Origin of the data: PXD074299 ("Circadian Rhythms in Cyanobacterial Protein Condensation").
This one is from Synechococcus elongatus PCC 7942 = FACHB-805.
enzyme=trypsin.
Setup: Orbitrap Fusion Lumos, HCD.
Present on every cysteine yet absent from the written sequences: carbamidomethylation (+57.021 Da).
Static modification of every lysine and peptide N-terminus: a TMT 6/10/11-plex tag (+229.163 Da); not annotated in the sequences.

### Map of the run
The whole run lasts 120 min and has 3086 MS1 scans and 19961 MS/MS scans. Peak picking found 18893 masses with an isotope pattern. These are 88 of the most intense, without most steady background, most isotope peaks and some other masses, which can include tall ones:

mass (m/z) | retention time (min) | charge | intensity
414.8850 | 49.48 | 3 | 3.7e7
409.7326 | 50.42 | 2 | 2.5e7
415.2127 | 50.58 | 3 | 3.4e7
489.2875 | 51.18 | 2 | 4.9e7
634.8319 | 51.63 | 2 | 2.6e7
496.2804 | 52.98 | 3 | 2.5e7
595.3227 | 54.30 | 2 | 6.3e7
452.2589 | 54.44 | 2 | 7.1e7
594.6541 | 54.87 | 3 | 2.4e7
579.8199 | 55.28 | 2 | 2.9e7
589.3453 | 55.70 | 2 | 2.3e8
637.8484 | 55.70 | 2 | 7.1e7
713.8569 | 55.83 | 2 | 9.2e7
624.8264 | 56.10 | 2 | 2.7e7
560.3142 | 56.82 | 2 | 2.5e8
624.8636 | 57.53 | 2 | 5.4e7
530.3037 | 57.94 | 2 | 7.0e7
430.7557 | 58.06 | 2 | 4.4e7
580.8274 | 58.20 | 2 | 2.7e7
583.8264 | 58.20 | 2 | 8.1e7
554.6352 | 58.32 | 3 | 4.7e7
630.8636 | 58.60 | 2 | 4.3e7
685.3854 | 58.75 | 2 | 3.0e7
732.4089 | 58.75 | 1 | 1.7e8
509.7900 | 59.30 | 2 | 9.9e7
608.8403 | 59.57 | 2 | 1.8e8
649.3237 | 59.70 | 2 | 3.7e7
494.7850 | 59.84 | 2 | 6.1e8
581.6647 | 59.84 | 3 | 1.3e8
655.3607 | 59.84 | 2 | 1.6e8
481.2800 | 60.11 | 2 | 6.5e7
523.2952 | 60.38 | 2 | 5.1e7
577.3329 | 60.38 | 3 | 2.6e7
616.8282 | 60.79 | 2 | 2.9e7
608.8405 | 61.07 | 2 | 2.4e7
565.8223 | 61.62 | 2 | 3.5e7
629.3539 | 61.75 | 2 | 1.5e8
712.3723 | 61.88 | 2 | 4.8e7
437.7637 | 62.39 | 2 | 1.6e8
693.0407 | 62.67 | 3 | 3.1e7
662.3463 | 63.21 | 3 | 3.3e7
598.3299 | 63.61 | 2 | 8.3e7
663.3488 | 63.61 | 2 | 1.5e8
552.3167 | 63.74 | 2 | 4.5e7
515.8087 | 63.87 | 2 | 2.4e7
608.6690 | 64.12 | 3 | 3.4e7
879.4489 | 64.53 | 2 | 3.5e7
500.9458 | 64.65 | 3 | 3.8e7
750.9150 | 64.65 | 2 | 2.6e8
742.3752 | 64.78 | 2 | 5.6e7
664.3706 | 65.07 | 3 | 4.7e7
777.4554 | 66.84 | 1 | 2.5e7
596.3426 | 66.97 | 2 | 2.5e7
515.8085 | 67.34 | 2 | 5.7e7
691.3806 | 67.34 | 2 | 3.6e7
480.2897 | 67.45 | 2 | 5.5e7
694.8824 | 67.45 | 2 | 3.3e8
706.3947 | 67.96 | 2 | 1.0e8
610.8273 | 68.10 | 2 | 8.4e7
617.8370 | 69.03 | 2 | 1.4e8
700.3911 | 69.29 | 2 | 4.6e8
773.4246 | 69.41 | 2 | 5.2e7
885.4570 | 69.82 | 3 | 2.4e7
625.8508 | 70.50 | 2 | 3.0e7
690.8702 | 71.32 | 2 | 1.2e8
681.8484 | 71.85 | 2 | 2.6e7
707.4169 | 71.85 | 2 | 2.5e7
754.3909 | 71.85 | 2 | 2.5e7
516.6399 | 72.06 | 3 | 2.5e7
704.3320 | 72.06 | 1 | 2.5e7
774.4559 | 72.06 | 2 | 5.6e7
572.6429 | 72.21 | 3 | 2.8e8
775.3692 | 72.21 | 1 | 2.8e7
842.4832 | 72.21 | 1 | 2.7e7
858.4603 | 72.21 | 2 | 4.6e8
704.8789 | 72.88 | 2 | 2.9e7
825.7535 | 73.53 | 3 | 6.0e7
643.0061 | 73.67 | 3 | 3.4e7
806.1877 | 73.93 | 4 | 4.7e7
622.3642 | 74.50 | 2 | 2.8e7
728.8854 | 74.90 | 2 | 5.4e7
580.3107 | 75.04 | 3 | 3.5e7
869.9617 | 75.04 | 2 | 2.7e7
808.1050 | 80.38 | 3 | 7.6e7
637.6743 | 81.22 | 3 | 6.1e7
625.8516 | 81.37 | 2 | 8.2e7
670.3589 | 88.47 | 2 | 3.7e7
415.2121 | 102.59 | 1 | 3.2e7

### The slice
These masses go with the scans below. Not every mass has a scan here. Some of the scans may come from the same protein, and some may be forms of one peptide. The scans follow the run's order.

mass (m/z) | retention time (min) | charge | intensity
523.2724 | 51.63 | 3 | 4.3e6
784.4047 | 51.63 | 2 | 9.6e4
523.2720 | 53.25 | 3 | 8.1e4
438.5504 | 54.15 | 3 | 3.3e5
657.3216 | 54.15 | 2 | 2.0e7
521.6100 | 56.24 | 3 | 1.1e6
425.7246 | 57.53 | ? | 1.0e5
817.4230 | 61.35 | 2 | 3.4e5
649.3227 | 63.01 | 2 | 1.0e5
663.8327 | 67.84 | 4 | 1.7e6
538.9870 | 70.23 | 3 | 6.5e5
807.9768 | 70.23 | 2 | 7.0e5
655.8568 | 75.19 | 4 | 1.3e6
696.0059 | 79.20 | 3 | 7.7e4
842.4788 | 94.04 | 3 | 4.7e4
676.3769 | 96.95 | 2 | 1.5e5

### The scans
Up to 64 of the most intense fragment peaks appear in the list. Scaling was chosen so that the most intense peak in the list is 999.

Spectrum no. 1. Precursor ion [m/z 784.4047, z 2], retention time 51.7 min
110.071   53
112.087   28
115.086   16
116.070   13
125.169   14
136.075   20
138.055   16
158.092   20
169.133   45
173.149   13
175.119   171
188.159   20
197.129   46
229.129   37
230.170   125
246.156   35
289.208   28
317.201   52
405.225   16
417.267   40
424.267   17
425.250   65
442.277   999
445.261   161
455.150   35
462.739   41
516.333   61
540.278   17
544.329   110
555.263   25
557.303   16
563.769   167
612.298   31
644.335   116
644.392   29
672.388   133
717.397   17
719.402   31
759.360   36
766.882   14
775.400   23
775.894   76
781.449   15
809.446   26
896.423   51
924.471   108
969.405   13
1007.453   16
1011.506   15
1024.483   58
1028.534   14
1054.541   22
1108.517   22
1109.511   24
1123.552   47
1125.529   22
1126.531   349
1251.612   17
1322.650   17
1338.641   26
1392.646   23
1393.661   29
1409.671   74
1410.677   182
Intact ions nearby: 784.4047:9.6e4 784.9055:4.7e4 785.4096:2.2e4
Match: SQVQHDSDPVAR (99%)
From: Aminopeptidase N (Synpcc7942_1136, Q31P53)
Marked peaks: {"y1": 175.119, "y2": 246.156, "y4": 442.277, "y5": 557.303, "y6": 644.335, "y7": 759.360, "y8": 896.423, "y9": 1024.483, "y10": 1123.552, "y11": 1251.612, "b1": 317.201, "b2": 445.261, "b3": 544.329, "b4": 672.388, "b5": 809.446, "b6": 924.471, "b6^2": 462.739, "b7": 1011.506, "b8": 1126.531, "b8^2": 563.769, "b9^2": 612.298, "b10": 1322.650, "y1-NH3": 158.092, "y2-NH3": 229.129, "y4-H2O": 424.267, "y4-NH3": 425.250, "y5-NH3": 540.278, "y9-NH3": 1007.453, "b8-H2O": 1108.517, "b8-NH3": 1109.511, "a1": 289.208, "a2": 417.267, "a3": 516.333, "a4": 644.392, "a5": 781.449, "precursor-H2O^2": 775.400, "precursor-NH3^2": 775.894, "internal PV-CO": 169.133, "internal PV": 197.129, "internal HDSD": 455.150, "imm(H)": 110.071, "imm(R-NH3)": 112.087, "whole tag": 230.170}

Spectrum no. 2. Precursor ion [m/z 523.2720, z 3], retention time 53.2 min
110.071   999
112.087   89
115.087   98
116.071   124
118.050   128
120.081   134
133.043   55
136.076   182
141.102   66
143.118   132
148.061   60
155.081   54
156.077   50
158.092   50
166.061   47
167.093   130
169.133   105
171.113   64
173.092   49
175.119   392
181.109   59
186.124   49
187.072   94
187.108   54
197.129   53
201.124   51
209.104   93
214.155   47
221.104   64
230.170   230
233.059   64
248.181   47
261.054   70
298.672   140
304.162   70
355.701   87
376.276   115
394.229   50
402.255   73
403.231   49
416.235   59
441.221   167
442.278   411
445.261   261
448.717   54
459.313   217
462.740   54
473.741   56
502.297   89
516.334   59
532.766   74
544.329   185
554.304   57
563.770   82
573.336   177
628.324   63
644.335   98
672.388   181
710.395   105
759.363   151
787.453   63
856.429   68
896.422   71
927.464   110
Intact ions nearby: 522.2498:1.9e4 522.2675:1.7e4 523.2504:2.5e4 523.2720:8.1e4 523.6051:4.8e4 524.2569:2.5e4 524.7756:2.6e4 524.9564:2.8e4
The same neutral mass as scan 1, in a different charge state, but 2 min later. Recurring here: that scan's b4, b6^2, b8^2, y1, y4, y6, y7 and y8.
Match: SQVQHDSDPVAR (99%)
From: Aminopeptidase N (Synpcc7942_1136, Q31P53)
Marked peaks: {"y1": 175.119, "y4": 442.278, "y6": 644.335, "y7": 759.363, "y8": 896.422, "y8^2": 448.717, "b2": 445.261, "b3": 544.329, "b4": 672.388, "b6^2": 462.740, "b8^2": 563.770, "y1-NH3": 158.092, "a3": 516.334, "internal VA-CO": 143.118, "internal PV-CO": 169.133, "internal VA": 171.113, "internal PV": 197.129, "imm(H)": 110.071, "imm(R-NH3)": 112.087, "whole tag": 230.170}

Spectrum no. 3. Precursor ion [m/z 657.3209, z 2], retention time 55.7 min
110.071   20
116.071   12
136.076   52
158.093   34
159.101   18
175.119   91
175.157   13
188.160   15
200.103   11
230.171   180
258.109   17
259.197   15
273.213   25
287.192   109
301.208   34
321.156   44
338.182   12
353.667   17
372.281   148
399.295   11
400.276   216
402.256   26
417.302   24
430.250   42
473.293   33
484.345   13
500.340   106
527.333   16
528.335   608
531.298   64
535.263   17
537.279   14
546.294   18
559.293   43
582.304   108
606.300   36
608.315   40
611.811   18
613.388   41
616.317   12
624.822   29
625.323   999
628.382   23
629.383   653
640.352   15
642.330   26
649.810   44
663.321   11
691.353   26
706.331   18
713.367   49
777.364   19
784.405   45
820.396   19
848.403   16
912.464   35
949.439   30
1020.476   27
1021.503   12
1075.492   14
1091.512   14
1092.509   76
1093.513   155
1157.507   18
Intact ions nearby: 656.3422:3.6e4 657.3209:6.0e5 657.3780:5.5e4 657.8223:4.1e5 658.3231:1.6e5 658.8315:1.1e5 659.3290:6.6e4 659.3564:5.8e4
Match: AEEM(+15.99)AAQYR (90%)
From: Small ribosomal subunit protein bS1 (rpsA, P46228)
Marked peaks: {"y1": 175.119, "y2": 338.182, "y4": 537.279, "y5": 608.315, "b1": 301.208, "b2": 430.250, "b3": 559.293, "b4": 706.331, "b5": 777.364, "b6": 848.403, "y1-NH3": 158.093, "y2-NH3": 321.156, "y6-CH4SO": 691.353, "y8-CH4SO": 949.439, "b4-CH4SO": 642.330, "b5-CH4SO": 713.367, "b6-CH4SO": 784.405, "b7-CH4SO": 912.464, "a1": 273.213, "a2": 402.256, "a3": 531.298, "a6": 820.396, "precursor-CH4SO^2": 625.323, "imm(Y)": 136.076, "whole tag": 230.171}

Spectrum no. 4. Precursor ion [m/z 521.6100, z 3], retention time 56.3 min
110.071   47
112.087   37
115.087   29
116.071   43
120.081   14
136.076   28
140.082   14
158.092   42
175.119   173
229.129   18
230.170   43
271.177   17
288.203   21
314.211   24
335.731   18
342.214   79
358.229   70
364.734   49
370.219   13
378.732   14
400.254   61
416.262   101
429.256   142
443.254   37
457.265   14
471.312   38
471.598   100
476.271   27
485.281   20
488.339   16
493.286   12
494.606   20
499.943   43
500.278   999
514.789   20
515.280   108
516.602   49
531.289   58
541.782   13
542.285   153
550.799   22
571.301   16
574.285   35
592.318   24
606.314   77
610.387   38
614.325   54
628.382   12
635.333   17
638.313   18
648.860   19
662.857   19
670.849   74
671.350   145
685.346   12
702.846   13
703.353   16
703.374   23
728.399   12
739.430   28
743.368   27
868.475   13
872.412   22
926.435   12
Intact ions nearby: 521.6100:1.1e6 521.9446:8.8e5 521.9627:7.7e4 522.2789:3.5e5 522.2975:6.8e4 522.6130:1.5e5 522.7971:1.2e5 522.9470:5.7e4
Match: QLREEM(+15.99)DQLR (99%)
From: Aminopeptidase N (Synpcc7942_1136, Q31P53)
Marked peaks: {"y1": 175.119, "y2": 288.203, "y3": 416.262, "y4": 531.289, "b1": 358.229, "b2": 471.312, "b3^2": 314.211, "b4^2": 378.732, "b5^2": 443.254, "b7^2": 574.285, "b8^2": 638.313, "y1-NH3": 158.092, "y2-NH3": 271.177, "y5-CH4SO": 614.325, "y6-CH4SO": 743.368, "y7-CH4SO": 872.412, "b3-NH3": 610.387, "b4-NH3": 739.430, "b4-NH3^2": 370.219, "b5-NH3": 868.475, "precursor-CH4SO^3": 500.278, "imm(R-NH3)": 112.087, "whole tag": 230.170}

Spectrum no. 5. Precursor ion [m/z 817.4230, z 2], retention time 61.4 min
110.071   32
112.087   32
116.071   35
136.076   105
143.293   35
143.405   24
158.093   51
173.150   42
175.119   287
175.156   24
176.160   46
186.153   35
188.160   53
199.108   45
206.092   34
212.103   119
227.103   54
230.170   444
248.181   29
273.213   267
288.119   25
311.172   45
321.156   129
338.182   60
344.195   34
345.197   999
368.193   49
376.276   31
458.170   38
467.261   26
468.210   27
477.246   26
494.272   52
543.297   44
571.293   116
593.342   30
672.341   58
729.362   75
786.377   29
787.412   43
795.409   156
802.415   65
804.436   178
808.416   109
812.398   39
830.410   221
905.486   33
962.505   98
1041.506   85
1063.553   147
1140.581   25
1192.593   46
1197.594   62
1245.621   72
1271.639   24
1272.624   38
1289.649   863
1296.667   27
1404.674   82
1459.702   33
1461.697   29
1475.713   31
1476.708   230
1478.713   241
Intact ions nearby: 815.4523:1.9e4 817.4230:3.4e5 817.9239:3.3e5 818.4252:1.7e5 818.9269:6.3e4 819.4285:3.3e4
Match: DPETGTPNVGVYR (99%)
From: 3-octaprenyl-4hydroxybenzoate decarboxylase (Synpcc7942_2588, Q31K01)
Marked peaks: {"y1": 175.119, "y2": 338.182, "y4": 494.272, "y5": 593.342, "y7": 804.436, "y8": 905.486, "y9": 962.505, "y10": 1063.553, "y11": 1192.593, "y12": 1289.649, "b1": 345.197, "b3": 571.293, "b4": 672.341, "b5": 729.362, "b6": 830.410, "b8": 1041.506, "b9": 1140.581, "b10": 1197.594, "b11": 1296.667, "y1-NH3": 158.093, "y2-NH3": 321.156, "y4-NH3": 477.246, "y7-NH3": 787.412, "y12-H2O": 1271.639, "y12-NH3": 1272.624, "b6-H2O": 812.398, "a3": 543.297, "a6": 802.415, "precursor-H2O^2": 808.416, "internal TP": 199.108, "internal PN": 212.103, "internal PE": 227.103, "internal ETG": 288.119, "internal PNV": 311.172, "internal PNVG": 368.193, "internal PNVGV": 467.261, "imm(R-NH3)": 112.087, "imm(Y)": 136.076, "whole tag": 230.170}

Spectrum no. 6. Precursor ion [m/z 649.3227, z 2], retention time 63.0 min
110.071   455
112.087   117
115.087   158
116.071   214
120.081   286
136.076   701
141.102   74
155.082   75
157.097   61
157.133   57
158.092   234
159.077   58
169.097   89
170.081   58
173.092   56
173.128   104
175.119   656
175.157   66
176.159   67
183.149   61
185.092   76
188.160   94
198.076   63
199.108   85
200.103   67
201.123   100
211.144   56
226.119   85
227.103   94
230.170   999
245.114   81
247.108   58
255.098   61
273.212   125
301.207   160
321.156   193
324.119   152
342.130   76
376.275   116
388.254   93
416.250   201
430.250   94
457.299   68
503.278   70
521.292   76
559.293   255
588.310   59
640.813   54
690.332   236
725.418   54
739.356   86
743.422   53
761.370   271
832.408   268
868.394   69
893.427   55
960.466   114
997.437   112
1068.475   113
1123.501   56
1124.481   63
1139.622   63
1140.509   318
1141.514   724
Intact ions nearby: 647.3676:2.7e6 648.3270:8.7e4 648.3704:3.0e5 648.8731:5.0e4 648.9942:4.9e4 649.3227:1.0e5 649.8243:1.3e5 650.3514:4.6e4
Compared with scan 3, the neutral mass is about 16.00 Da lighter. Recurring here: that scan's b1, b2, b3 and y1. Moved by the same mass: that scan's b4 to 690.332, b5 to 761.370, b6 to 832.408.
Match: AEEMAAQYR (99%)
From: Small ribosomal subunit protein bS1 (rpsA, P46228)
Marked peaks: {"y1": 175.119, "y6": 739.356, "y7": 868.394, "y8": 997.437, "b1": 301.207, "b2": 430.250, "b3": 559.293, "b4": 690.332, "b5": 761.370, "b6": 832.408, "b7": 960.466, "y1-NH3": 158.092, "y2-NH3": 321.156, "a1": 273.212, "precursor-NH3^2": 640.813, "imm(R-NH3)": 112.087, "imm(Y)": 136.076, "whole tag": 230.170}

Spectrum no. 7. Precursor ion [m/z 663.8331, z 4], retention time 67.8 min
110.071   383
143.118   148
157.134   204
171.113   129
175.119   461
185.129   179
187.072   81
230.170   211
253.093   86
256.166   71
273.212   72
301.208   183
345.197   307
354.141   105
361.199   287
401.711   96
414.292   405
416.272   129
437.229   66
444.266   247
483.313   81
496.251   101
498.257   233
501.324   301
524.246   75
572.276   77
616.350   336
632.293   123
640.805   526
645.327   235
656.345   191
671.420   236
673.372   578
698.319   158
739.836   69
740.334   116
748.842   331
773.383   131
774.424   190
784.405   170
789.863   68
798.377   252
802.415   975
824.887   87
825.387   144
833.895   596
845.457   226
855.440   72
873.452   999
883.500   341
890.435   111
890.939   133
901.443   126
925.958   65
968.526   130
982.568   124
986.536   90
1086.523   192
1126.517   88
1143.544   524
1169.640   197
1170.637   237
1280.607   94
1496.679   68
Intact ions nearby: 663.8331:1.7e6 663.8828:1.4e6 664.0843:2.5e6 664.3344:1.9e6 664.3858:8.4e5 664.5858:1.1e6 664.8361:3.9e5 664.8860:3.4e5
Match: AISN(+0.98)GEAIAVTDHGGQQQFHWR (98%)
From: Aminopeptidase N (Synpcc7942_1136, Q31P53)
Marked peaks: {"y1": 175.119, "y2": 361.199, "y3": 498.257, "y4": 645.327, "y5": 773.383, "y6": 901.443, "y8": 1086.523, "y9": 1143.544, "y9^2": 572.276, "y10": 1280.607, "y10^2": 640.805, "y11^2": 698.319, "y12": 1496.679, "y12^2": 748.842, "y13^2": 798.377, "y14^2": 833.895, "y15^2": 890.435, "y16^2": 925.958, "b1": 301.208, "b2": 414.292, "b3": 501.324, "b4": 616.350, "b5": 673.372, "b6": 802.415, "b7": 873.452, "b8": 986.536, "y9-NH3": 1126.517, "y10-NH3^2": 632.293, "y12-H2O^2": 739.836, "y12-NH3^2": 740.334, "y13-NH3^2": 789.863, "y14-H2O^2": 824.887, "y14-NH3^2": 825.387, "b3-H2O": 483.313, "b5-NH3": 656.345, "b6-H2O": 784.405, "b7-H2O": 855.440, "b8-H2O": 968.526, "a1": 273.212, "a6": 774.424, "a7": 845.457, "internal AV-CO": 143.118, "internal AI-CO": 157.134, "internal AV": 171.113, "internal AI": 185.129, "internal GE": 187.072, "internal DH": 253.093, "internal AIA": 256.166, "internal TDH": 354.141, "imm(H)": 110.071, "whole tag": 230.170, "y15^2+i": 890.939}

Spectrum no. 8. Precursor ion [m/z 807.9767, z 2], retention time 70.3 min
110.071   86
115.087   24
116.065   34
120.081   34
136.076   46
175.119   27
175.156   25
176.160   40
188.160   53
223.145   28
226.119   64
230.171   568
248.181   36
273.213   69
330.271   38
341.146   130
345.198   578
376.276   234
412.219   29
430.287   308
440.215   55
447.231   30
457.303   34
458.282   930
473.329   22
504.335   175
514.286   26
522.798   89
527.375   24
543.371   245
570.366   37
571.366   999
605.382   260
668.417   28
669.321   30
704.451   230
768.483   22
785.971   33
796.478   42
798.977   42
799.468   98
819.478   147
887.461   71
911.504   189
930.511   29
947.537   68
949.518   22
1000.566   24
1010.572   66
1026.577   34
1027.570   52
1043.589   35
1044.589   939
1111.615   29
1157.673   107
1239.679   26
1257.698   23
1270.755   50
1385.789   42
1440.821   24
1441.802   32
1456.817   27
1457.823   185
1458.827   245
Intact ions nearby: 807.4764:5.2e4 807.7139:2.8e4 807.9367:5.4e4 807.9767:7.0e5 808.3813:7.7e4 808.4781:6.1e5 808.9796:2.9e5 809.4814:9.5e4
Match: DLLPQDVTQK (99%)
From: ATP phosphoribosyltransferase regulatory subunit (hisZ, Q55267)
Marked peaks: {"y1": 376.276, "y2": 504.335, "y3": 605.382, "y4": 704.451, "y5": 819.478, "y6": 947.537, "y7": 1044.589, "y7^2": 522.798, "y8": 1157.673, "y9": 1270.755, "b1": 345.198, "b2": 458.282, "b3": 571.366, "b4": 668.417, "b5": 796.478, "b6": 911.504, "b7": 1010.572, "b8": 1111.615, "b9": 1239.679, "y6-NH3": 930.511, "y7-H2O": 1026.577, "y7-NH3": 1027.570, "y7-NH3^2": 514.286, "a2": 430.287, "a3": 543.371, "a5": 768.483, "precursor-H2O^2": 798.977, "precursor-NH3^2": 799.468, "internal PQ": 226.119, "internal PQD": 341.146, "internal PQDV": 440.215, "internal PQDVTQ": 669.321, "whole tag": 230.171}

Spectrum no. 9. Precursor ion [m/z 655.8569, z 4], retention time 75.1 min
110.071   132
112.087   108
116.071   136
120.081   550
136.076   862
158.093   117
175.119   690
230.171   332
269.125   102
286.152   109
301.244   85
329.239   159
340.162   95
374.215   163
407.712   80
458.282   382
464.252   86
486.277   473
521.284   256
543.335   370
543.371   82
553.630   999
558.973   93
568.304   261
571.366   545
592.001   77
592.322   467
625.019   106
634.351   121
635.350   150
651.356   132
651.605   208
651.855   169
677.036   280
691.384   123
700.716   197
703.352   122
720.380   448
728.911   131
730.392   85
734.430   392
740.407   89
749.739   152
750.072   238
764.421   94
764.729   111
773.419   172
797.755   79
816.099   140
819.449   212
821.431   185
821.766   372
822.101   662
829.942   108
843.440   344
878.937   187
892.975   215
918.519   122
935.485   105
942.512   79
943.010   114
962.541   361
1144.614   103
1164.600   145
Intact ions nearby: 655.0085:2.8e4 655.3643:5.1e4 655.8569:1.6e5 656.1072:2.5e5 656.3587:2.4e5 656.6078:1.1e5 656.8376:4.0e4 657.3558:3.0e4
Match: VELYLDSDRRPEVVQAFAQR (99%)
From: ATP phosphoribosyltransferase regulatory subunit (hisZ, Q55267)
Marked peaks: {"y1": 175.119, "y3": 374.215, "y4": 521.284, "y5": 592.322, "y6": 720.380, "y7": 819.449, "y8": 918.519, "y10": 1144.614, "y12^2": 728.911, "y12^3": 486.277, "y14^2": 829.942, "y14^3": 553.630, "y19^3": 764.729, "b1": 329.239, "b2": 458.282, "b3": 571.366, "b4": 734.430, "b6": 962.541, "b8": 1164.600, "b12^3": 568.304, "b14^3": 634.351, "b15^3": 677.036, "b16^3": 700.716, "b17^3": 749.739, "b18^3": 773.419, "b19^3": 816.099, "y1-NH3": 158.093, "y2-NH3": 286.152, "y6-NH3": 703.352, "y14-NH3^2": 821.431, "y15-NH3^2": 878.937, "y16-NH3^2": 935.485, "b9-H2O^2": 651.855, "b10-NH3^2": 730.392, "b12-NH3^2": 843.440, "b13-NH3^2": 892.975, "b14-NH3^2": 942.512, "a1": 301.244, "a3": 543.371, "precursor-H2O^4": 651.356, "precursor-NH3^4": 651.605, "imm(R-NH3)": 112.087, "imm(F)": 120.081, "imm(Y)": 136.076, "whole tag": 230.171, "b17^3+i": 750.072, "b14-NH3^2+i": 943.010}

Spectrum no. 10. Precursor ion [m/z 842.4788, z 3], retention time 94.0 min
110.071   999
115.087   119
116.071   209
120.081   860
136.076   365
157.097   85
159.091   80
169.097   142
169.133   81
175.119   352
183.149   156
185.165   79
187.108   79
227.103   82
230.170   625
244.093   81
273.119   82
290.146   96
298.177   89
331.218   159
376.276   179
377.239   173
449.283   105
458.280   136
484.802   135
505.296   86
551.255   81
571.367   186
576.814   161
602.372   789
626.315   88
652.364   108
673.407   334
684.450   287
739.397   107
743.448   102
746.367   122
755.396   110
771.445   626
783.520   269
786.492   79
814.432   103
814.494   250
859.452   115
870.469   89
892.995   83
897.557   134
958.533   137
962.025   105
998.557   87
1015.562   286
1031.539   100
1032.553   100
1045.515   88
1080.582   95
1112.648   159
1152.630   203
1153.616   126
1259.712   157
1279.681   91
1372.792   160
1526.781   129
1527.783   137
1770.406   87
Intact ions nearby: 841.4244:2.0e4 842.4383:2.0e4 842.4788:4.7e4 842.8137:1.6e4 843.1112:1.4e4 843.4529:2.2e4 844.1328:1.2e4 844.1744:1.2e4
Match: LDLLVNASGFLHGN(+0.98)GLAPEK selected as M+1 (90%)
From: Probable short chain dehydrogenase (Synpcc7942_2584, Q31K05)
Marked peaks: {"y1": 376.276, "y3": 602.372, "y4": 673.407, "y5": 786.492, "y7": 958.533, "y8": 1015.562, "y9": 1152.630, "y9^2": 576.814, "y14^2": 814.432, "b2": 458.280, "b3": 571.367, "b4": 684.450, "b5": 783.520, "b6": 897.557, "b9": 1112.648, "b10": 1259.712, "b11": 1372.792, "b17^2": 962.025, "internal AP": 169.097, "internal PE": 227.103, "internal NAS": 273.119, "imm(H)": 110.071, "imm(F)": 120.081, "whole tag": 230.170, "y9+i": 1153.616}

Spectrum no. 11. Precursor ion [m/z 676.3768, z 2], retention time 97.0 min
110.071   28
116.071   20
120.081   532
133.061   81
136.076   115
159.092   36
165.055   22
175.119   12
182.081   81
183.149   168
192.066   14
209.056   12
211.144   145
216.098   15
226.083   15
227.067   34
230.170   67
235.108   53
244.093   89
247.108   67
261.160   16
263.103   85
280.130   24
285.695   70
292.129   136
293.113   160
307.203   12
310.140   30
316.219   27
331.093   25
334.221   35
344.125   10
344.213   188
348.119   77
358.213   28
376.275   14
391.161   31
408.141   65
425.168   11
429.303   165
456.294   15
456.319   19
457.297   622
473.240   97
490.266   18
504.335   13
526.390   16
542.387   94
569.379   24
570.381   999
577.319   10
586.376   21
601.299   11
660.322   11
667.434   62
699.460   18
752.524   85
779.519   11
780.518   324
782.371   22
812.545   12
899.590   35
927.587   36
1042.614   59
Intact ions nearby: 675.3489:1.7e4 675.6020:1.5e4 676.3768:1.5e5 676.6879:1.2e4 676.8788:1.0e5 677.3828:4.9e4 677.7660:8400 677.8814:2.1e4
Match: NLLPLFDQY (99%)
From: Aminopeptidase N (Synpcc7942_1136, Q31P53)
Marked peaks: {"y1": 182.081, "y2": 310.140, "y3": 425.168, "y6": 782.371, "b1": 344.213, "b2": 457.297, "b3": 570.381, "b4": 667.434, "b5": 780.518, "b6": 927.587, "b7": 1042.614, "y2-H2O": 292.129, "y2-NH3": 293.113, "y3-NH3": 408.141, "a1": 316.219, "a2": 429.303, "a3": 542.387, "a5": 752.524, "a6": 899.590, "internal LP-CO": 183.149, "internal LP": 211.144, "internal DQ-CO": 216.098, "internal FD-CO": 235.108, "internal DQ": 244.093, "internal LF": 261.160, "internal FD": 263.103, "internal PLF": 358.213, "internal FDQ": 391.161, "internal PLFD": 473.240, "internal PLFDQ": 601.299, "imm(F)": 120.081, "imm(Y)": 136.076, "whole tag": 230.170}

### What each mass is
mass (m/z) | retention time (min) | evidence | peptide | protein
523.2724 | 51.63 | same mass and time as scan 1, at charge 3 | SQVQHDSDPVAR | Aminopeptidase N (Q31P53)
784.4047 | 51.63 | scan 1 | SQVQHDSDPVAR | Aminopeptidase N (Q31P53)
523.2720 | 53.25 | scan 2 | SQVQHDSDPVAR | Aminopeptidase N (Q31P53)
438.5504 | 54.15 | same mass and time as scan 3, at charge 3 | AEEM(+15.99)AAQYR | rpsA
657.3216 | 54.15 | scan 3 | AEEM(+15.99)AAQYR | rpsA
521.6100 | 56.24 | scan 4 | QLREEM(+15.99)DQLR | Aminopeptidase N (Q31P53)
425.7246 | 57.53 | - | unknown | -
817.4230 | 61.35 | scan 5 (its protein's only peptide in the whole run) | DPETGTPNVGVYR | 3-octaprenyl-4hydroxybenzoate decarboxylase (Q31K01) (rests on one peptide)
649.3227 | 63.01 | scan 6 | AEEMAAQYR | rpsA
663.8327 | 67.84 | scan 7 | AISN(+0.98)GEAIAVTDHGGQQQFHWR | Aminopeptidase N (Q31P53)
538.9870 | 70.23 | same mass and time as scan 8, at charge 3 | DLLPQDVTQK | hisZ
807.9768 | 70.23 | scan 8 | DLLPQDVTQK | hisZ
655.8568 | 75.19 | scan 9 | VELYLDSDRRPEVVQAFAQR | hisZ
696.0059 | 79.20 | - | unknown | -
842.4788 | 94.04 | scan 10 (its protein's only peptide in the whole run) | LDLLVNASGFLHGN(+0.98)GLAPEK selected as M+1 | Probable short chain dehydrogenase (Q31K05) (rests on one peptide)
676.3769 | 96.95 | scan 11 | NLLPLFDQY | Aminopeptidase N (Q31P53)

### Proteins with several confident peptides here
- Scans 1, 2, 4, 7 and 11: 4 peptides of Aminopeptidase N (Synpcc7942_1136, Q31P53). These scans cover residues 181-202, 448-456, 564-575 and 839-848 of its 865 residues.
- Scans 8 and 9: 2 peptides of ATP phosphoribosyltransferase regulatory subunit (hisZ, Q55267). These scans cover residues 11-20 and 371-390 of its 420 residues.